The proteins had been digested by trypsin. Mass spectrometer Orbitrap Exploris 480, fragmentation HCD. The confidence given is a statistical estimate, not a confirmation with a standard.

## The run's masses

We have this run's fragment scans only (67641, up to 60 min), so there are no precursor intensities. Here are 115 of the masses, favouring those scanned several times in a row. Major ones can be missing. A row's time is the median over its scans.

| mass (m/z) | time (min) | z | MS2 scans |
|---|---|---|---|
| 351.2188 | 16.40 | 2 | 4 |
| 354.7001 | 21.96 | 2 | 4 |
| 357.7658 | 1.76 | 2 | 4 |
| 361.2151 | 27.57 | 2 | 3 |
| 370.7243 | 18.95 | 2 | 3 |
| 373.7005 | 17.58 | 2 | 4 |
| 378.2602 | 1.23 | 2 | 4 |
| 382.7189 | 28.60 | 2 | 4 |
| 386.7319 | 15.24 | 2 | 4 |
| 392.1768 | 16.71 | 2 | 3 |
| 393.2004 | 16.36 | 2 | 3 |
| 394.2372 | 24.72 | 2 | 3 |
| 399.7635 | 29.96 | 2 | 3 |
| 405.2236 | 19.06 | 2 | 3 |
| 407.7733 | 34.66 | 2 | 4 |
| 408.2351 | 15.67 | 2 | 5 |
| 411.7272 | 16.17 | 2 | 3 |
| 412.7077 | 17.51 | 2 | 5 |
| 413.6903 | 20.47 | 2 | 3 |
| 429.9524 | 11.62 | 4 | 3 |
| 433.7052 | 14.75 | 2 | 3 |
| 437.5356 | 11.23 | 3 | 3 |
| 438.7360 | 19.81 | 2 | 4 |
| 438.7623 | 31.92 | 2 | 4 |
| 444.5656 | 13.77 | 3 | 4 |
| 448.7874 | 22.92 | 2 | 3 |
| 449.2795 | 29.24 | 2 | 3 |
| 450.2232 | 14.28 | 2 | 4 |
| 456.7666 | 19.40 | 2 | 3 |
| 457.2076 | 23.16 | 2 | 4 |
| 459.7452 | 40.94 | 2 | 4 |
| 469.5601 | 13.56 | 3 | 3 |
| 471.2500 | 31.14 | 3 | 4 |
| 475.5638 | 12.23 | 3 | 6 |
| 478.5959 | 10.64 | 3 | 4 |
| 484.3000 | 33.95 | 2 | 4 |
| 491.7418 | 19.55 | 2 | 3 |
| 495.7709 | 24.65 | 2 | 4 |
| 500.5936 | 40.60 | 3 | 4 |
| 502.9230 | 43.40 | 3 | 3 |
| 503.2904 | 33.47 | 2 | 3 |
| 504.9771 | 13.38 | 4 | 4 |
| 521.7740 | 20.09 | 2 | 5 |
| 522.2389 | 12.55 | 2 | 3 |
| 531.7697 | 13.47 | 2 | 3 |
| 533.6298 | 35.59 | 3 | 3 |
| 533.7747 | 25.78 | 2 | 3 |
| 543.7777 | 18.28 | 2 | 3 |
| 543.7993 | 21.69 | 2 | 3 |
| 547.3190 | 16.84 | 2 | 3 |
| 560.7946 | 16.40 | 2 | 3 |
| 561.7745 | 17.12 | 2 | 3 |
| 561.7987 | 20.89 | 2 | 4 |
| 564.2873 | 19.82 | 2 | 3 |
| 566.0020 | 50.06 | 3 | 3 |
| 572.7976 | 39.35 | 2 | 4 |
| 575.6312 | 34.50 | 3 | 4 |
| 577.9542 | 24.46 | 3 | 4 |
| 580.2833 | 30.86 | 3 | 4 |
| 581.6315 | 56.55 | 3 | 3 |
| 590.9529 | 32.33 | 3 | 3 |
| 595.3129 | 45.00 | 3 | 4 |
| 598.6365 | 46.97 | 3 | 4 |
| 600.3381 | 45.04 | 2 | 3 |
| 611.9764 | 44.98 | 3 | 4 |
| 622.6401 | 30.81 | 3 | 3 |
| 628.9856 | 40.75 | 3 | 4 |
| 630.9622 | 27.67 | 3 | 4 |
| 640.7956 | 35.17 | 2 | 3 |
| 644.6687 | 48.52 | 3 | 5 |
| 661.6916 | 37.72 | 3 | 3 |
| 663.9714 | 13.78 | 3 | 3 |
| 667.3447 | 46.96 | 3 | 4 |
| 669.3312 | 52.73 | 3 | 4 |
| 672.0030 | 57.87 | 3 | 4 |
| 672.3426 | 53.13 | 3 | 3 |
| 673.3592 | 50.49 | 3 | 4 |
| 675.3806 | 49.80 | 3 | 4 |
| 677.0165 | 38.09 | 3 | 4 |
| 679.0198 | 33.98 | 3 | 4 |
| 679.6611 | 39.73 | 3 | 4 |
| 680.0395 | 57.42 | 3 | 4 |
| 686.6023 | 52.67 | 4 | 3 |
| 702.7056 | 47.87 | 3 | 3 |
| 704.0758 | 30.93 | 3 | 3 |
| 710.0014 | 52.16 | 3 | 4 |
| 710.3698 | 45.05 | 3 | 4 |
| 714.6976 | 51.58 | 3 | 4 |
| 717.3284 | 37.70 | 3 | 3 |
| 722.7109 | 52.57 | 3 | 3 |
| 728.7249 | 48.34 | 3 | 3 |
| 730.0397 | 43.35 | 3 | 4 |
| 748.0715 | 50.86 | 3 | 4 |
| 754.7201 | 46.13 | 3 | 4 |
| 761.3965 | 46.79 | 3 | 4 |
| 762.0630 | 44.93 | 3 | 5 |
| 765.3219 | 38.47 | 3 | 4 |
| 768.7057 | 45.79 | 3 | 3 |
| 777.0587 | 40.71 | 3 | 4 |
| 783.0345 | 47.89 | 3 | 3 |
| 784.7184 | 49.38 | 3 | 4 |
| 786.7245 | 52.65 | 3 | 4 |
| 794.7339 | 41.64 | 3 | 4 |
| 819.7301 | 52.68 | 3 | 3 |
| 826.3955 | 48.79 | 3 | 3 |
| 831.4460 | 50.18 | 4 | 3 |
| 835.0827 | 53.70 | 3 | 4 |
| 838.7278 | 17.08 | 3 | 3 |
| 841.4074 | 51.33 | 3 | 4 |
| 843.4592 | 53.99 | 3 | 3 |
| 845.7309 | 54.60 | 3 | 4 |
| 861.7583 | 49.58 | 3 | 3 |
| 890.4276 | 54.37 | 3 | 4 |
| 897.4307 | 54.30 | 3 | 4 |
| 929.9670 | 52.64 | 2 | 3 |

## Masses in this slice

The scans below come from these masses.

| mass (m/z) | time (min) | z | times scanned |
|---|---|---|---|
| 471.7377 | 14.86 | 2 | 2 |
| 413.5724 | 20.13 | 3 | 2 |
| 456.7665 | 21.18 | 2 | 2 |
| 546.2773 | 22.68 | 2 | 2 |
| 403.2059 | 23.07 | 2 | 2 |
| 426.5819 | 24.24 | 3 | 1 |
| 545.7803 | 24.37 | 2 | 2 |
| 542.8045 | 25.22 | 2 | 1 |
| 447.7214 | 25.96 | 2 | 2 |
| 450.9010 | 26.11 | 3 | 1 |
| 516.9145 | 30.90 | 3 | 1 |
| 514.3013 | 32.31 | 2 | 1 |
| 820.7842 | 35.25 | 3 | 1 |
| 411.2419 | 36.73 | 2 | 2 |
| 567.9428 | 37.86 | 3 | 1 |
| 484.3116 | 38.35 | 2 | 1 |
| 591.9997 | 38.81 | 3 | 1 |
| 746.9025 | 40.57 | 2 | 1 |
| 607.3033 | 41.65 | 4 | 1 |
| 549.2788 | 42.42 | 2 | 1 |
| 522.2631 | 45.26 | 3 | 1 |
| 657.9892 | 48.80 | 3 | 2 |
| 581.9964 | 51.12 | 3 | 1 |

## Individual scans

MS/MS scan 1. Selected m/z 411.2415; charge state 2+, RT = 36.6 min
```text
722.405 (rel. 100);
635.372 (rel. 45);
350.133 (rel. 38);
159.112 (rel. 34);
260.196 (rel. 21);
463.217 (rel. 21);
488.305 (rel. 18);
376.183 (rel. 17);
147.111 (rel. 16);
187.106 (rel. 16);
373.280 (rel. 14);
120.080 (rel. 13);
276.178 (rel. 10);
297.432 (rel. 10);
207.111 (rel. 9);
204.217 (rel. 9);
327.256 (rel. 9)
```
Peak assignments: y1 +K 147.111, y2 +I 260.196, y3 +L 373.280, y4 +D 488.305, y5 +F 635.372, y6 +S 722.405, b2 +VS 187.106, a2 159.112, SFD internal 350.133, FDL internal 376.183, SFDL internal 463.217, imm. F 120.080
Interpretation: VSFDLIK
ID confidence: 0.99

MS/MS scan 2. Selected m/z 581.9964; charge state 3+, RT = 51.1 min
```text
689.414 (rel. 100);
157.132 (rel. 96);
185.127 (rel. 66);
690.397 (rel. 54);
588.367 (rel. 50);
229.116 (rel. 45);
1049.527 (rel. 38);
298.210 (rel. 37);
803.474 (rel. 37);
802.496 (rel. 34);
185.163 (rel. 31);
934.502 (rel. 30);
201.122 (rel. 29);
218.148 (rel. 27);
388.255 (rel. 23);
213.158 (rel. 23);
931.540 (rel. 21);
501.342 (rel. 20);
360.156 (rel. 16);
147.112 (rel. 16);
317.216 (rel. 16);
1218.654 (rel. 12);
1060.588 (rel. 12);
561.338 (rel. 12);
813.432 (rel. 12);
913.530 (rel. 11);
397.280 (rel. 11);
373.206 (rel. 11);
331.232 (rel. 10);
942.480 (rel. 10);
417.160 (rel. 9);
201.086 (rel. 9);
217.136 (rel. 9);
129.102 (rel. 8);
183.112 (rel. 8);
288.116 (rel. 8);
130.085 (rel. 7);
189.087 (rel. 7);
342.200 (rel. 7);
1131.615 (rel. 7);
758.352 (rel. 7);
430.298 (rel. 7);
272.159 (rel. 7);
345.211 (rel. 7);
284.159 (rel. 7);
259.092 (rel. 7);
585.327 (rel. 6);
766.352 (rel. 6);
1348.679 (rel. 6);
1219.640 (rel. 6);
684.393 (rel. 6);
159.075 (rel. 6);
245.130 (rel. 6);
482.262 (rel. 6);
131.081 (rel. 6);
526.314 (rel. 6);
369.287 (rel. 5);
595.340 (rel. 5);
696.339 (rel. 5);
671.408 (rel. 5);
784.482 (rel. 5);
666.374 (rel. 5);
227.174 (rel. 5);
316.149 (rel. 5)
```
Peak assignments: y1 +K 147.112, y2 +A 218.148, y3 +V 317.216, y4 +A 388.255, y5 +L 501.342, y6 +S 588.367, y7 +T 689.414, y7++ 345.211, y8 +L 802.496, y9 +E 931.540, y10 +E 1060.588, y11 +A 1131.615, y12 +S 1218.654, b2 +AI 185.127, b3 +L 298.210, b4 +V 397.280, b5 +E 526.314, b7 +SA 684.393, b8 +E 813.432, b9 +E 942.480, y1-H2O 129.102, y1-NH3 130.085, y2-NH3 201.122, y7-H2O 671.408, y8-H2O 784.482, y9-H2O 913.530, b6-H2O 595.340, b7-H2O 666.374, a2 157.132, a4 369.287, SA-CO internal 131.081, SA internal 159.075, LV-CO internal 185.163, TS internal 189.087, AE internal 201.086, LV internal 213.158, IL internal 227.174, VE internal 229.116, EE internal 259.092, SLA internal 272.159, ESA internal 288.116, VES internal 316.149, LVE internal 342.200, TSLA internal 373.206, ESAE internal 417.160
Interpretation: AILVESAEELTSLAVAK
ID confidence: 0.99

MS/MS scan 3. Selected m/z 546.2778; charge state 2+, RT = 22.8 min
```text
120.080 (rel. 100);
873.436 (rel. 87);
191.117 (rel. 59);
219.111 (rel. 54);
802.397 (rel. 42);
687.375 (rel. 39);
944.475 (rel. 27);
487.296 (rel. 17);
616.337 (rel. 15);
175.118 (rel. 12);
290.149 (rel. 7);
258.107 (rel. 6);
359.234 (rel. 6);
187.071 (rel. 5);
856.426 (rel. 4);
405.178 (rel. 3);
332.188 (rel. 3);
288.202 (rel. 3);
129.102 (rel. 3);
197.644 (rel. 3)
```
Peak assignments: y1 +R 175.118, y2 +I 288.202, y3 +A 359.234, y4 +Q 487.296, y5 +E 616.337, y6 +A 687.375, y7 +D 802.397, y8 +A 873.436, y9 +A 944.475, b2 +FA 219.111, b3 +A 290.149, b4 +D 405.178, a2 191.117, AD internal 187.071, EQ internal 258.107, imm. F 120.080
Interpretation: FAADAEQAIR
ID confidence: 0.99

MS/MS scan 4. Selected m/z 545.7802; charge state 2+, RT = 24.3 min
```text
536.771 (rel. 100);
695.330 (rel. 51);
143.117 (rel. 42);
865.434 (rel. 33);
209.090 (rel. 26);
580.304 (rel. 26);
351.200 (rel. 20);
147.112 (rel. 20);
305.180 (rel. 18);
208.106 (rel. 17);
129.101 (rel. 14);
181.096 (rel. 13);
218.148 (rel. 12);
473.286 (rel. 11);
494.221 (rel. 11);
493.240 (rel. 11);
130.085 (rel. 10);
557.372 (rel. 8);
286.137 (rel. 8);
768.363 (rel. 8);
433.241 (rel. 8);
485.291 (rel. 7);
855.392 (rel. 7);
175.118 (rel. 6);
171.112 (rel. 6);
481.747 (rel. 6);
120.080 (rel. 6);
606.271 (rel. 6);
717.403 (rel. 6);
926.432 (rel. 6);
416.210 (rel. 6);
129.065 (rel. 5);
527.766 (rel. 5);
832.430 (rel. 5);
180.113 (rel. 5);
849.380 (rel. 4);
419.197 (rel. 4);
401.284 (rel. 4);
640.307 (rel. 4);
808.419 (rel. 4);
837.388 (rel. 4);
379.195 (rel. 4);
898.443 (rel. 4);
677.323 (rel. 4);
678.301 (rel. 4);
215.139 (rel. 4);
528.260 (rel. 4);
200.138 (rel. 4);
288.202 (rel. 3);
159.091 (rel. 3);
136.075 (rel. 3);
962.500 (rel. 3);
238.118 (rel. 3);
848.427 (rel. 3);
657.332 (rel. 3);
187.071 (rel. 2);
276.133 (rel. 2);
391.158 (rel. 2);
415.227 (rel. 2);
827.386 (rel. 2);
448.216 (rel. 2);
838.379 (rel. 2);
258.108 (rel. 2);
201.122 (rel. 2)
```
Peak assignments: y1 +K 147.112, y2 +A 218.148, y3 +S 305.180, y4 +Q 433.241, y5 +F 580.304, y6 +D 695.330, y7 +L 808.419, y8 +G 865.434, y9++ +P 481.747, y1-H2O 129.101, y1-NH3 130.085, y2-H2O 200.138, y2-NH3 201.122, y4-H2O 415.227, y4-NH3 416.210, y6-H2O 677.323, y6-NH3 678.301, b2-H2O 208.106, b2-NH3 209.090, b4-NH3 379.195, b5-H2O 493.240, b5-NH3 494.221, b6-H2O 640.307, b7-H2O 768.363, b8-H2O 855.392, b9-H2O 926.432, p-H2O++ 536.771, GL-CO internal 143.117, GL internal 171.112, FQ internal 276.133, GLD internal 286.137, DFQ internal 391.158, imm. F 120.080
Interpretation: QPGLDFQSAK
ID confidence: 0.99

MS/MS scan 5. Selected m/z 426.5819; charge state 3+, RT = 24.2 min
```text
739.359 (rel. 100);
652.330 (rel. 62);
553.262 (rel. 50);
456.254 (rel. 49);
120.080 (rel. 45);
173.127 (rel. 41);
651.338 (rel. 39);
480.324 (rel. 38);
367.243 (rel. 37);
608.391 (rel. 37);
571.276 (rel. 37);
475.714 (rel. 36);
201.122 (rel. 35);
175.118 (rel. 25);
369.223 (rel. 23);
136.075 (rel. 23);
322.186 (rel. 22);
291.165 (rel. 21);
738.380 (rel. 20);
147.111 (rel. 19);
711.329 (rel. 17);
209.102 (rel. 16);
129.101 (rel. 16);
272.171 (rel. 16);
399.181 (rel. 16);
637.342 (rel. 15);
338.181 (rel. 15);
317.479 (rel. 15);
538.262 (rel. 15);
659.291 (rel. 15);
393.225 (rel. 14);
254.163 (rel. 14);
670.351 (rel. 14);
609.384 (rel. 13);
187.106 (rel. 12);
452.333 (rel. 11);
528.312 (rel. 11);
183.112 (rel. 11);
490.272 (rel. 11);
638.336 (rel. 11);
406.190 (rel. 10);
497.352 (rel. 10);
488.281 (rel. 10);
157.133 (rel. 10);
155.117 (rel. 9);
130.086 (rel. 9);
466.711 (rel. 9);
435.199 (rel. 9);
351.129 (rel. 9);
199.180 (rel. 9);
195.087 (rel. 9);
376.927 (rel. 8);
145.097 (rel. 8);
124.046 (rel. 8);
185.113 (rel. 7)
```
Peak assignments: y1 +R 175.118, y2 +P 272.171, y3 +P 369.223, y3++ 185.113, y4 +S 456.254, y5 +D 571.276, y6 +V 670.351, b2 +RP 254.163, b3 +L 367.243, b4 +L 480.324, b5 +Q 608.391, y5-H2O 553.262, y6-H2O 652.330, a4 452.333
Interpretation: RPLLQVDSPPR
ID confidence: 0.99

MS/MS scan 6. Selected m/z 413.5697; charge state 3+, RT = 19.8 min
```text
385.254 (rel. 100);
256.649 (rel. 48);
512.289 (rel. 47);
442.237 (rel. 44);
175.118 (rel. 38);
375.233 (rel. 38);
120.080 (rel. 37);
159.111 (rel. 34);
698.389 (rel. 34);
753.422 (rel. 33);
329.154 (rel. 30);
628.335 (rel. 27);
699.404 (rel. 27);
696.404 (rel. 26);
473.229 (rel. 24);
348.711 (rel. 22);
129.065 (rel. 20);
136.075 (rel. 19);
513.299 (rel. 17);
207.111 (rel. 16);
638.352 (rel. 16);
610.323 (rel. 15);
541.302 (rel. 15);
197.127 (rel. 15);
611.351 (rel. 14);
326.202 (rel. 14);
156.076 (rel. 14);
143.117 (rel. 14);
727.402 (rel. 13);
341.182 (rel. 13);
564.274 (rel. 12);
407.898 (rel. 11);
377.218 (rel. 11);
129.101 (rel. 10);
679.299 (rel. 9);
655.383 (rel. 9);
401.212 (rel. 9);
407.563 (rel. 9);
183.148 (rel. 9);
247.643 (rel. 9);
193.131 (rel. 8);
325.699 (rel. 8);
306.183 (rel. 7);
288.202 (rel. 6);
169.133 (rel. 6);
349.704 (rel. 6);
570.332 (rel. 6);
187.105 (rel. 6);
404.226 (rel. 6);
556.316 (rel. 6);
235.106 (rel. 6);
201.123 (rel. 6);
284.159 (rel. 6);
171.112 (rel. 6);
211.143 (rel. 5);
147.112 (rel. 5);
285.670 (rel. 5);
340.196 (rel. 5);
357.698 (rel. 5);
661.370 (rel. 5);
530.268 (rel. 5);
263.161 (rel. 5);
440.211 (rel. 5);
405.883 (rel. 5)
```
Peak assignments: y1 +R 175.118, y2 +L 288.202, y3 +S 375.233, y4 +H 512.289, y4++ 256.649, y5 +V 611.351, y5++ 306.183, y6 +S 698.389, b3 +RGD 329.154, b4 +I 442.237, b5 +V 541.302, b6 +S 628.335, b7 +V 727.402, y4-H2O++ 247.643, y6-NH3++ 341.182, b3-H2O++ 156.076, b6-H2O 610.323, a7 699.404, p-H2O+++ 407.563, p-NH3+++ 407.898, VS-CO internal 159.111, VS internal 187.105, SL internal 201.123
Interpretation: RGDIVSVHSLR
ID confidence: 0.99

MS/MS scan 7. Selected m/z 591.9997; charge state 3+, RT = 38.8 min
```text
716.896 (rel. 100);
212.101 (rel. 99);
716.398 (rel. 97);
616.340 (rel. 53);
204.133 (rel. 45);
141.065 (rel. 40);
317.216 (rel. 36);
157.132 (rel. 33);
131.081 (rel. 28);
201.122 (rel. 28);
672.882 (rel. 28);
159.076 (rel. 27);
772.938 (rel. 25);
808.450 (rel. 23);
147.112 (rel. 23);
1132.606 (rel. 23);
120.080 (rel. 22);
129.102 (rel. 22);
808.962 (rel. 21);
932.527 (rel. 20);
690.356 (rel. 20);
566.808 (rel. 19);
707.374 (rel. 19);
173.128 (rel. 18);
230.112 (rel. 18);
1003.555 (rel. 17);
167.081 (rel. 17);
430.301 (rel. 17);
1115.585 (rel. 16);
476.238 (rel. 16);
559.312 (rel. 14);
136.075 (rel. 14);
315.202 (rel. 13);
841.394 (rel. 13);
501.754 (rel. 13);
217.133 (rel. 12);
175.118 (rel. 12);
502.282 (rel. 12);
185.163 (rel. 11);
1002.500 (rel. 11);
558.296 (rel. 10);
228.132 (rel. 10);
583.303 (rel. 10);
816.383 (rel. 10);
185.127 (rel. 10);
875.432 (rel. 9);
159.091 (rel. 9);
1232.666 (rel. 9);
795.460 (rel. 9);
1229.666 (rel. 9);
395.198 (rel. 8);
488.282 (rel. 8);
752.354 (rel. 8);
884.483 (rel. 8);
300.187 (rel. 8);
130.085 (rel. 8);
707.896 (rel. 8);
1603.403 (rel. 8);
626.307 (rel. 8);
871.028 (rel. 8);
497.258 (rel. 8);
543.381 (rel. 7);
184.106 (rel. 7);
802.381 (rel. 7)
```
Peak assignments: y1 +K 147.112, y2 +G 204.133, y3 +L 317.216, y4 +L 430.301, y5 +L 543.381, y7 +DH 795.460, y8 +H 932.527, y9 +A 1003.555, y9++ 502.282, y10 +E 1132.606, y10++ 566.808, y11++ +V 616.340, y12++ +L 672.882, y13++ +S 716.398, y14++ +I 772.938, y15++ +A 808.450, b2 +GT 159.076, b3 +A 230.112, y1-H2O 129.102, y1-NH3 130.085, y3-NH3 300.187, y10-NH3 1115.585, y10-NH3++ 558.296, b2-H2O 141.065, b3-H2O 212.101, a2 131.081, AI-CO internal 157.132, IS-CO internal 173.128, AI internal 185.127, IS internal 201.122, y13++ iso1 716.896
Interpretation: GTAISLVEAHDHLLLGK
ID confidence: 0.99

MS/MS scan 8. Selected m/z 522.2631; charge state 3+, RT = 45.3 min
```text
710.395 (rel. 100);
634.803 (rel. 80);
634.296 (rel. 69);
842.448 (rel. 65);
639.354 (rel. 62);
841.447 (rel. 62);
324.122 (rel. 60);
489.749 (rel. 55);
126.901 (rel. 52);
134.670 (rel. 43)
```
Peak assignments: y5 639.354, y6 +A 710.395, y7 +M 841.447, y8++ +H 489.749, y11++ +TGM 634.296, y11++ iso1 634.803, y7 iso1 842.448
Interpretation: TPVTGMHMAFGLFR
ID confidence: 0.90

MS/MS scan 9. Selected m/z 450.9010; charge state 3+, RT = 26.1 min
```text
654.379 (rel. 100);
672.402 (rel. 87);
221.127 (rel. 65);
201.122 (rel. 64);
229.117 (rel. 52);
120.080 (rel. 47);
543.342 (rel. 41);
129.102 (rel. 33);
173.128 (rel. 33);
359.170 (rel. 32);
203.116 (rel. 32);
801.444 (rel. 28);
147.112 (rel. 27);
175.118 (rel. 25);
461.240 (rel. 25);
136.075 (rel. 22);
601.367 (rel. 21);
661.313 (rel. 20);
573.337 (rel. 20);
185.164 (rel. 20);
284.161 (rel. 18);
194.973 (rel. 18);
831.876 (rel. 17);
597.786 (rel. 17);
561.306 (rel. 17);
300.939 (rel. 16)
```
Peak assignments: -
Interpretation: no peptide assigned

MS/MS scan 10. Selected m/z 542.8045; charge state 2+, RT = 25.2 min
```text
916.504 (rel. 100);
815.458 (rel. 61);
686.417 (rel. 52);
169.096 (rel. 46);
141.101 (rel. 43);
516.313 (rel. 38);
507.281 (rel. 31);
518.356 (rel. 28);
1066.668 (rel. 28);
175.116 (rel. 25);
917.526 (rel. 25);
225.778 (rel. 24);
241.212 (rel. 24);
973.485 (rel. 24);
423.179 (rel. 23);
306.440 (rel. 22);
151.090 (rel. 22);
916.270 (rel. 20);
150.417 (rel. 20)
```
Peak assignments: -
Interpretation: none found

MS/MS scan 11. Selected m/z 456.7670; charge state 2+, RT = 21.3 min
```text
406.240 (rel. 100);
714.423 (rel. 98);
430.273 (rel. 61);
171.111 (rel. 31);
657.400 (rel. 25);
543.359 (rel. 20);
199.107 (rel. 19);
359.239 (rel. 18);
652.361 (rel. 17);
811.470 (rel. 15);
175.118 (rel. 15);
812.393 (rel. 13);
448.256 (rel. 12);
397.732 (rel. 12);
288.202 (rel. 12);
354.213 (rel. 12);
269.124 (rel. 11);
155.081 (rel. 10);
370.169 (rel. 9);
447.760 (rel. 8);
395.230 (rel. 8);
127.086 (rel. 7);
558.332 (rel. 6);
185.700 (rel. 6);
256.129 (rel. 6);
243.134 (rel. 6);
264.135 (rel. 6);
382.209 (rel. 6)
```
Peak assignments: y1 +R 175.118, y2 +I 288.202, y3 +A 359.239, y4 +A 430.273, y5 +I 543.359, y6 +N 657.400, y7 +G 714.423, y8 +P 811.470, y8++ 406.240, b2 +TP 199.107, b3 +G 256.129, b4 +N 370.169, y8-NH3++ 397.732, a2 171.111, p-H2O++ 447.760, p-NH3++ 448.256, PG-CO internal 127.086, PG internal 155.081, PGN internal 269.124, PGNI internal 382.209
Interpretation: TPGNIAAIR
ID confidence: 0.99

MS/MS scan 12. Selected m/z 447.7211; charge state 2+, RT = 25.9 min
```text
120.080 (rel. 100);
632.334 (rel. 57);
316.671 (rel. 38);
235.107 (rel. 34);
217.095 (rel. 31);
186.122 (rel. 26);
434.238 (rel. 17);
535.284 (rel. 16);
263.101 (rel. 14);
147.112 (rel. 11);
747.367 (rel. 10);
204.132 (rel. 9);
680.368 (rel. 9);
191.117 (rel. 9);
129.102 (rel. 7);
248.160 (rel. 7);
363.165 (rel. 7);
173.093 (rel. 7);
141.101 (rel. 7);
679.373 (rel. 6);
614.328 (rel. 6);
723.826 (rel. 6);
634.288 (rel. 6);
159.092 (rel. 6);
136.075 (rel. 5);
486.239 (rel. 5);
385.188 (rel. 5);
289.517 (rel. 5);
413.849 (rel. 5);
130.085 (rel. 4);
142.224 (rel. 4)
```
Peak assignments: y1 +K 147.112, y2 +T 248.160, y3 +W 434.238, y4 +T 535.284, y5 +P 632.334, y5++ 316.671, y6 +D 747.367, b2 +FD 263.101, y1-H2O 129.102, y1-NH3 130.085, y5-H2O 614.328, a2 235.107, PTW internal 385.188, imm. F 120.080, imm. W 159.092
Interpretation: FDPTWTK
ID confidence: 0.99

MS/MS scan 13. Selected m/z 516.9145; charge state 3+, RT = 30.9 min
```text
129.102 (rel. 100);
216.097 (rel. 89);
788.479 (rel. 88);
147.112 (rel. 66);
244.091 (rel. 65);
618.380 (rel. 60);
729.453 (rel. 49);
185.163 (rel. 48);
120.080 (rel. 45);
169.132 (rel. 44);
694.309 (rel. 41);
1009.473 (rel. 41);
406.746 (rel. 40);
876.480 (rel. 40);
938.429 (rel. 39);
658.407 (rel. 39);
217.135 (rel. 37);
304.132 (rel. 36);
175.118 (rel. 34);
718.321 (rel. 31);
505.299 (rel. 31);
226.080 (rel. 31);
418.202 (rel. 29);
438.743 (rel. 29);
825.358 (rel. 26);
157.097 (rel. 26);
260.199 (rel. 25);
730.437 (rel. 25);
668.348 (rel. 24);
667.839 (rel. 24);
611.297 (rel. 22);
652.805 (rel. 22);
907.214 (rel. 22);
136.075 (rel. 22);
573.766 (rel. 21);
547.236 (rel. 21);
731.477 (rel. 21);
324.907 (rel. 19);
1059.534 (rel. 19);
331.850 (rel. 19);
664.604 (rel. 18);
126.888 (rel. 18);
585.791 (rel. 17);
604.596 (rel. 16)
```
Peak assignments: y1 +R 175.118, y3 +QD 418.202, y4 +E 547.236, y5 +F 694.309, y6 +M 825.358, y7 +L 938.429, y8 +A 1009.473, y9++ +H 573.766, y11++ +TG 652.805, y12++ +M 718.321, b6 611.297, a2 217.135, imm. F 120.080
Interpretation: IMTGHALMFEQDR
ID confidence: 0.99

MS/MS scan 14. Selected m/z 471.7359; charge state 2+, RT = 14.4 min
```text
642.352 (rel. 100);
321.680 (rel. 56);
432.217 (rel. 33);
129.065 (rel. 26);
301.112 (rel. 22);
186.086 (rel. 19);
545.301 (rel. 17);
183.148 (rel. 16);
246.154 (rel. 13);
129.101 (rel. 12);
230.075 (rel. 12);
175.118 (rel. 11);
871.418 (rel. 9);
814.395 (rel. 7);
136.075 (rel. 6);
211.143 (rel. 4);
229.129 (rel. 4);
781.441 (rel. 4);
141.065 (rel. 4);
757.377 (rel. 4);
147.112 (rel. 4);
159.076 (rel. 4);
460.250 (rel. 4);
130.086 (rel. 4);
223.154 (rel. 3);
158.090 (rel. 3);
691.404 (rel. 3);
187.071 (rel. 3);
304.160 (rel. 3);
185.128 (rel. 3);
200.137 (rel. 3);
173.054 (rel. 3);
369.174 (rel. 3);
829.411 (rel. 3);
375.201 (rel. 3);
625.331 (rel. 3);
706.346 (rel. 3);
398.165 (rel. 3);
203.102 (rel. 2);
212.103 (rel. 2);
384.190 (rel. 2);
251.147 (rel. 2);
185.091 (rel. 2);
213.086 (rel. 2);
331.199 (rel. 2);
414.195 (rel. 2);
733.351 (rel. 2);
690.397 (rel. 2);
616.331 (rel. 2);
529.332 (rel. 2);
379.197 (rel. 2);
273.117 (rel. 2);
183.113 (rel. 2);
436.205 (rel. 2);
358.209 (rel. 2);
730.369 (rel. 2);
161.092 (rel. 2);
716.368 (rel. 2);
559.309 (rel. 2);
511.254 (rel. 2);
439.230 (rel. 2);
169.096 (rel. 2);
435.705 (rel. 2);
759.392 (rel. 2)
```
Peak assignments: y1 +R 175.118, y2 +A 246.154, y3 +E 375.201, y4 +G 432.217, y5 +L 545.301, y6 +P 642.352, y6++ 321.680, y8 +DN 871.418, b2 +AD 187.071, b3 +N 301.112, b4 +P 398.165, b5 +L 511.254, y1-NH3 158.090, y2-NH3 229.129, y6-NH3 625.331, a2 159.076, a3 273.117, PL-CO internal 183.148, PL internal 211.143, NP internal 212.103, DN internal 230.075
Interpretation: ADNPLGEAR
ID confidence: 0.99

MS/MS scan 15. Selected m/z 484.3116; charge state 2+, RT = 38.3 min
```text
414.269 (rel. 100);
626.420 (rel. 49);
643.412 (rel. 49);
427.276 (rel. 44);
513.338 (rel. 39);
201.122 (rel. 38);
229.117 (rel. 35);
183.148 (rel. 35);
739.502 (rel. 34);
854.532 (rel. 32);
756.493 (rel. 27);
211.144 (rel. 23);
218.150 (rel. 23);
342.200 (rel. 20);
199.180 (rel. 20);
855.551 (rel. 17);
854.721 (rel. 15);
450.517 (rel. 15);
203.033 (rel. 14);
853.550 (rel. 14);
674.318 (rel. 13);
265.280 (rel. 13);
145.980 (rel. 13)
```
Peak assignments: y2 +AK 218.150, y4 +PV 414.269, y5 +V 513.338, y6 +L 626.420, y7 +I 739.502, y8 +D 854.532, b2 +LD 229.117, b3 +I 342.200, a2 201.122
Interpretation: LDILVPVAK
ID confidence: 0.99

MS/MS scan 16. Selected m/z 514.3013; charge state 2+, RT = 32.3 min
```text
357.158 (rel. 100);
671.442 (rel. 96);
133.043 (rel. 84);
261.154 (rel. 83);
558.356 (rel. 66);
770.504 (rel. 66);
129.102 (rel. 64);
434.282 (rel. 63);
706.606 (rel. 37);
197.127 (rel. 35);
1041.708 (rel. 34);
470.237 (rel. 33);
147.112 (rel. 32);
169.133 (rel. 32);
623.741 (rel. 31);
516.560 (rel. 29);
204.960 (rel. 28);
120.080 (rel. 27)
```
Peak assignments: y1 +K 147.112, y2 +N 261.154, y5 +LAI 558.356, y6 +L 671.442, y7 +V 770.504, y8++ +P 434.282, b3 +C[Carbamidomethyl]PV 357.158, b4 +L 470.237, y1-H2O 129.102, a1 133.043, PV-CO internal 169.133, PV internal 197.127
Interpretation: C[Carbamidomethyl]PVLLAINK
ID confidence: 0.99

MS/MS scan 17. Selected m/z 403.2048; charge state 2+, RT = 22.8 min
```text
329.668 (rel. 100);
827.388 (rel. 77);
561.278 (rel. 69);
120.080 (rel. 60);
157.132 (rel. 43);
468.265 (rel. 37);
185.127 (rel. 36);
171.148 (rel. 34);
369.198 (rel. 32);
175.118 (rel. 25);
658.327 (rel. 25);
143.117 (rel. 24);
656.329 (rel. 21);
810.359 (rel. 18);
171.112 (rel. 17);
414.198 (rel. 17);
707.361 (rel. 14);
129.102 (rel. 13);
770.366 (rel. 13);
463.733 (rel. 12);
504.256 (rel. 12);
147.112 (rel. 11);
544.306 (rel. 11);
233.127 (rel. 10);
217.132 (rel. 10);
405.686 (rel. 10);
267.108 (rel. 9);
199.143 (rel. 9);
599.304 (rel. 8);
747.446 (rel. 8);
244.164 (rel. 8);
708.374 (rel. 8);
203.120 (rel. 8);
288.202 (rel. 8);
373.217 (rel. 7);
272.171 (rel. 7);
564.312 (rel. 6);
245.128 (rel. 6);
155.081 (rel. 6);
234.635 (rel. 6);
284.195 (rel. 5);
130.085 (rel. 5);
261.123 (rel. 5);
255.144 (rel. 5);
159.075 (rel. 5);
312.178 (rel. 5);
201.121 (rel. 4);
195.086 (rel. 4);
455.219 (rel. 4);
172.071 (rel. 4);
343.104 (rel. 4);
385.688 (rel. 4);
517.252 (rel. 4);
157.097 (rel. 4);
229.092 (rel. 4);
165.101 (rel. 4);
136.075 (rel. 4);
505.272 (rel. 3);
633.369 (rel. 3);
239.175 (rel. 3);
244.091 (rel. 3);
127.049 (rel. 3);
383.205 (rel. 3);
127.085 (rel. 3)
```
Peak assignments: y1 +R 175.118, y2 +P 272.171, y3 +T 373.217, y4 +M 504.256, y5 +G 561.278, y6 +P 658.327, y6++ 329.668, b2 +FP 245.128, y2-NH3 255.144, a2 217.132, imm. F 120.080
Interpretation: FPGMTPR
ID confidence: 0.99

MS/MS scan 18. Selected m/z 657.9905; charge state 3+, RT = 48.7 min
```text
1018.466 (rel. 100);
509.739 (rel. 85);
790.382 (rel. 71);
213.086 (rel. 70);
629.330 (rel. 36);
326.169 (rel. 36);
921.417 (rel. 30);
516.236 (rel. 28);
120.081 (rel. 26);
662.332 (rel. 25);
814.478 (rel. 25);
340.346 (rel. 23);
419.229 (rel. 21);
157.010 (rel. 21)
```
Peak assignments: y3 +PFR 419.229, y5 +EN 662.332, y6 +Q 790.382, y7 +M 921.417, y8 +P 1018.466, y8++ 509.739, b5 516.236, b6 +L 629.330, PD internal 213.086, LPD internal 326.169, imm. F 120.081
Interpretation: SSNNLLPDLPMQENPFR
ID confidence: 0.90

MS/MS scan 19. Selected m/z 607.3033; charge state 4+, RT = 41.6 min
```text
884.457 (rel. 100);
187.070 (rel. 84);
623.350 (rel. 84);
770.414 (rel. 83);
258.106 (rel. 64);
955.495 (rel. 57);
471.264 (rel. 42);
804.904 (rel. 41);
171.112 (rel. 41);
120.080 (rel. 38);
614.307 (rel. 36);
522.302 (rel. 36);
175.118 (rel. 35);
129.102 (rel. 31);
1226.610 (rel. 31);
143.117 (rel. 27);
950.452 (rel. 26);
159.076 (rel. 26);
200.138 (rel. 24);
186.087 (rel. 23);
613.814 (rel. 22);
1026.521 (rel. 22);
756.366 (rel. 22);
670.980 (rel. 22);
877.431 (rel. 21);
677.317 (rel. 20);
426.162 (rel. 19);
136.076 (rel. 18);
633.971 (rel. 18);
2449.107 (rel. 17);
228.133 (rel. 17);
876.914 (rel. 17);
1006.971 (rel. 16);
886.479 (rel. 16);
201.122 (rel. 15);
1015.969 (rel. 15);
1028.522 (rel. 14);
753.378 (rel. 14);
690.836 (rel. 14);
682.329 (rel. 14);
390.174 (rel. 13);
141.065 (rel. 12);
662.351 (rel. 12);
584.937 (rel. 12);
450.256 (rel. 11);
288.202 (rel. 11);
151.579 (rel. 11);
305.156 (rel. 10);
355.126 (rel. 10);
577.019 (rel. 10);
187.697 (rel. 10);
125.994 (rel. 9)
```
Peak assignments: y1 +R 175.118, y4 +PQA 471.264, y8 1028.522, y10 +PT 1226.610, y10++ 613.814, y11++ +H 682.329, y14++ +NQF 876.914, y14+++ 584.937, y15++ +F 950.452, y15+++ 633.971, b2 +VA 171.112, b12-H2O++ 690.836, a2 143.117, FNQ internal 390.174, imm. F 120.080
Interpretation: VANLEFNQFHPTC[Carbamidomethyl]LFHPQAR
ID confidence: 0.90

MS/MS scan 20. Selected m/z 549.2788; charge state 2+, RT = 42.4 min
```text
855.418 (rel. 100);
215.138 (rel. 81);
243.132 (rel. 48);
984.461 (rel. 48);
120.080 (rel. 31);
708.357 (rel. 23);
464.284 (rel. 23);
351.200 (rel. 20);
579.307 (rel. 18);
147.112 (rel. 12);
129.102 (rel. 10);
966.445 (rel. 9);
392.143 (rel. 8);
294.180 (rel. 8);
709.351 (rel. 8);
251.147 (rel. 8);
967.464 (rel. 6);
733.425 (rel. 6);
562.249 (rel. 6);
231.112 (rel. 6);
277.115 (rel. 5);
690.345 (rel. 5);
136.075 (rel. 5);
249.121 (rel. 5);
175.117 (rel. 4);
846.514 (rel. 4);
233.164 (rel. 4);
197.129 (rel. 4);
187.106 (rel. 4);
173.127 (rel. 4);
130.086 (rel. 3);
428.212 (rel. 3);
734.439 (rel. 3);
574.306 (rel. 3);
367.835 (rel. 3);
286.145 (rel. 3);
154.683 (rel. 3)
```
Peak assignments: y1 +K 147.112, y2 +F 294.180, y3 +G 351.200, y4 +L 464.284, y5 +D 579.307, y6 +E 708.357, y7 +F 855.418, y7++ 428.212, y8 +E 984.461, b2 +IE 243.132, y1-H2O 129.102, y1-NH3 130.086, y6-H2O 690.345, y8-H2O 966.445, a2 215.138, EF-CO internal 249.121, EF internal 277.115, FED internal 392.143, imm. F 120.080
Interpretation: IEFEDLGFK
ID confidence: 0.99

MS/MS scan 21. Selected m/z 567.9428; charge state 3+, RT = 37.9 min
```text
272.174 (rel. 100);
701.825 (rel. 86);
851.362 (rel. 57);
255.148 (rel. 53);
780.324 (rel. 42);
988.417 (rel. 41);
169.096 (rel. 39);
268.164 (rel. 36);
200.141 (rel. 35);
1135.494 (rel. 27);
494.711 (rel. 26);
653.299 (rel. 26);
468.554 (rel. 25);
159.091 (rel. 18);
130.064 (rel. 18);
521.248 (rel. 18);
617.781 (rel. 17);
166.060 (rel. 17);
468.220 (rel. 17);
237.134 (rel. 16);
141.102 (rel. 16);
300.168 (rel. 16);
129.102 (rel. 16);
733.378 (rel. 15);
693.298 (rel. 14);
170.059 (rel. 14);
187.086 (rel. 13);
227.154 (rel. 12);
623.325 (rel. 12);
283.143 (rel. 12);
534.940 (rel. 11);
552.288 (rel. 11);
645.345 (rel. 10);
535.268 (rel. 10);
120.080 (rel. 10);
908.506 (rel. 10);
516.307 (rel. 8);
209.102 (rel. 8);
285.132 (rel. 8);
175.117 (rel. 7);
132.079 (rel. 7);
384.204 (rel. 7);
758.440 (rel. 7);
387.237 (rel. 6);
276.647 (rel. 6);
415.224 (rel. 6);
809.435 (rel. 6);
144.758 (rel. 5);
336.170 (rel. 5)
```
Peak assignments: y1 +R 175.117, y4 +C[Carbamidomethyl]SV 521.248, y6 +GD 693.298, y7 +S 780.324, y8 +A 851.362, y9 +H 988.417, y9++ 494.711, y10 +F 1135.494, y11++ +V 617.781, y12++ +A 653.299, y13++ +P 701.825, y13+++ 468.220, b2 +WL 300.168, a2 272.174, PA-CO internal 141.102, PA internal 169.096, HA internal 209.102, PAV internal 268.164, FH internal 285.132, PAVFH internal 552.288, PAVFHA internal 623.325, imm. F 120.080, imm. W 159.091, y13+++ iso1 468.554
Interpretation: WLPAVFHASGDC[Carbamidomethyl]SVR
ID confidence: 0.99

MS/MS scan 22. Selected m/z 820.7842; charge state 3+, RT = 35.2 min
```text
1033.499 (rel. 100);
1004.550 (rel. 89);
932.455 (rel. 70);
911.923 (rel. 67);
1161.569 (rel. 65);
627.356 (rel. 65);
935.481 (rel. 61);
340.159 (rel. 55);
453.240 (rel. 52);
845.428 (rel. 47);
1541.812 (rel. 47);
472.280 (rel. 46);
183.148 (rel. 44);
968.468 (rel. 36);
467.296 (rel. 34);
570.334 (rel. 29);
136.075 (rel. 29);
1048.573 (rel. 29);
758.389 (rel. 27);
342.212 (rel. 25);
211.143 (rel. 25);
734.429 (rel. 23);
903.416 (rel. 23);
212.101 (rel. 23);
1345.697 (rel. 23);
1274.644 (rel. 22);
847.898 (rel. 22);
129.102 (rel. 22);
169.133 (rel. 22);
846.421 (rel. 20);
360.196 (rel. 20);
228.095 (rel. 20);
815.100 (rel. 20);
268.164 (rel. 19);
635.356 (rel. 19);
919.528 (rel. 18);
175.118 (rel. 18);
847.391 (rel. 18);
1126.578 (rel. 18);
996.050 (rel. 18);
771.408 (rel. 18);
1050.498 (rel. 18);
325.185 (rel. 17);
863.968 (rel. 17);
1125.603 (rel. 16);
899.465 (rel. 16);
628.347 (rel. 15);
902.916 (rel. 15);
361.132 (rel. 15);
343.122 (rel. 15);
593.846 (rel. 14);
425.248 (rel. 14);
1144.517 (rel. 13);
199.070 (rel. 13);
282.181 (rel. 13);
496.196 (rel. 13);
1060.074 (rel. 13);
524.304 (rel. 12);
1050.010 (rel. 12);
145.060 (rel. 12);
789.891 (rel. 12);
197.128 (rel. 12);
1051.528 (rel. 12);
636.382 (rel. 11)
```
Peak assignments: y1 +R 175.118, y4 +GGA 360.196, y6 +PI 570.334, y7 +G 627.356, y8 +M 758.389, y9 +S 845.428, y10 +S 932.455, y11 +T 1033.499, y12 +Q 1161.569, y13 +I 1274.644, y14 +A 1345.697, y16 +PV 1541.812, y16++ 771.408, y18++ +GK 863.968, y21++ +PLA 1004.550, y23++ +NQ 1125.603, b2 +LP 211.143, b3 +N 325.185, b4 +Q 453.240, b7 +PLA 734.429, b9 +GK 919.528, b12++ +PVA 593.846, y21-NH3++ 996.050, y22-NH3++ 1060.074, a2 183.148, a4 425.248, p-NH3+++ 815.100, PV-CO internal 169.133, PV internal 197.128, PN internal 212.101, PVA internal 268.164, PLA internal 282.181, PNQ internal 340.159, PLAGK internal 467.296
Interpretation: LPNQPLAGKPVAIQTSSMGPIGGAR
ID confidence: 0.99

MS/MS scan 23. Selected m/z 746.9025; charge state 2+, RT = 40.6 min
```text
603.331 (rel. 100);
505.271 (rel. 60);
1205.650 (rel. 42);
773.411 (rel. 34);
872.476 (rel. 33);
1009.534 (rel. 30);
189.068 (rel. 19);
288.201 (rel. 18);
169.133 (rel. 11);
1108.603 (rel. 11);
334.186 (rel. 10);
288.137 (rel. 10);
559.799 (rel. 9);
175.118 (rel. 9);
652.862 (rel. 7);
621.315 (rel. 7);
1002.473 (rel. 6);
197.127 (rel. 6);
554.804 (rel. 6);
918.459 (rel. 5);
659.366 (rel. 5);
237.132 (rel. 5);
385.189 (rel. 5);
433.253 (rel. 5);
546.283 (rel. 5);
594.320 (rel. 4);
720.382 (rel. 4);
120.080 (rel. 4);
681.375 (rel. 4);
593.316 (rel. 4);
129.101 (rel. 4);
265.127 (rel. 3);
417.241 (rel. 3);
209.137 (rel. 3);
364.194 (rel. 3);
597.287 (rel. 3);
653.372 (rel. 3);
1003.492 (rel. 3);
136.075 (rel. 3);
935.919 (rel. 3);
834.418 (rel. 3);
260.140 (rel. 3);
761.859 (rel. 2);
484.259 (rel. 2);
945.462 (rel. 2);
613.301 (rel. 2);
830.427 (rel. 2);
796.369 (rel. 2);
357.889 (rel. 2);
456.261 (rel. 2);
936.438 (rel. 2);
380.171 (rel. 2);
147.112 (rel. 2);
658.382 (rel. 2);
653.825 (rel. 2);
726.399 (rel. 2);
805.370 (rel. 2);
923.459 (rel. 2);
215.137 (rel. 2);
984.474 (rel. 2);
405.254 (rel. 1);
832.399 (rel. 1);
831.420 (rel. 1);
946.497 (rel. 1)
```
Peak assignments: y1 +R 175.118, y2 +I 288.201, y3 +E 417.241, y4 +E 546.283, y5 +I 659.366, y6 +N 773.411, y7 +V 872.476, y8 +H 1009.534, y8++ 505.271, y9 +V 1108.603, y9++ 554.804, y10 +P 1205.650, y10++ 603.331, y11++ +V 652.862, y12++ +G 681.375, b2 +MG 189.068, b3 +V 288.137, b4 +P 385.189, b5 +V 484.259, b6 +H 621.315, b7 +V 720.382, b8 +N 834.418, y10-H2O++ 594.320, a3 260.140, a5 456.261, a6 593.316, VP-CO internal 169.133, VP internal 197.127, VH-CO internal 209.137, VH internal 237.132, PVH internal 334.186, VPVH internal 433.253
Interpretation: MGVPVHVNIEEIR
ID confidence: 0.99

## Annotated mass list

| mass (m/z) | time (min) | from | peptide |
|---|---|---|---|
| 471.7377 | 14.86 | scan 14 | ADNPLGEAR |
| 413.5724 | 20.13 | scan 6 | RGDIVSVHSLR |
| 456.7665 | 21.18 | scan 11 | TPGNIAAIR |
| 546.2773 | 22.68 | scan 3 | FAADAEQAIR |
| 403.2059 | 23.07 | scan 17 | FPGMTPR |
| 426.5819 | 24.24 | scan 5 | RPLLQVDSPPR |
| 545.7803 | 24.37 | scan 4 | QPGLDFQSAK |
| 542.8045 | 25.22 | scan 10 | unassigned |
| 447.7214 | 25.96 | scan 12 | FDPTWTK |
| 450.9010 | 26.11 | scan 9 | unassigned |
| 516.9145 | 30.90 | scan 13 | IMTGHALMFEQDR |
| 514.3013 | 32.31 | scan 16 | C[Carbamidomethyl]PVLLAINK |
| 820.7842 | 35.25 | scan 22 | LPNQPLAGKPVAIQTSSMGPIGGAR |
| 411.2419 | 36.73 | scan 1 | VSFDLIK |
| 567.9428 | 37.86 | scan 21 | WLPAVFHASGDC[Carbamidomethyl]SVR |
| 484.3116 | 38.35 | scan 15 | LDILVPVAK |
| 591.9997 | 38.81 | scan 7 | GTAISLVEAHDHLLLGK |
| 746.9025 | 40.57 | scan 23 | MGVPVHVNIEEIR |
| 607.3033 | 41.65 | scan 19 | VANLEFNQFHPTC[Carbamidomethyl]LFHPQAR |
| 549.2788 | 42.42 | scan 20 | IEFEDLGFK |
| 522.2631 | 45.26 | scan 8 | TPVTGMHMAFGLFR |
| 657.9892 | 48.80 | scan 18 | SSNNLLPDLPMQENPFR |
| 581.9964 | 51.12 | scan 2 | AILVESAEELTSLAVAK |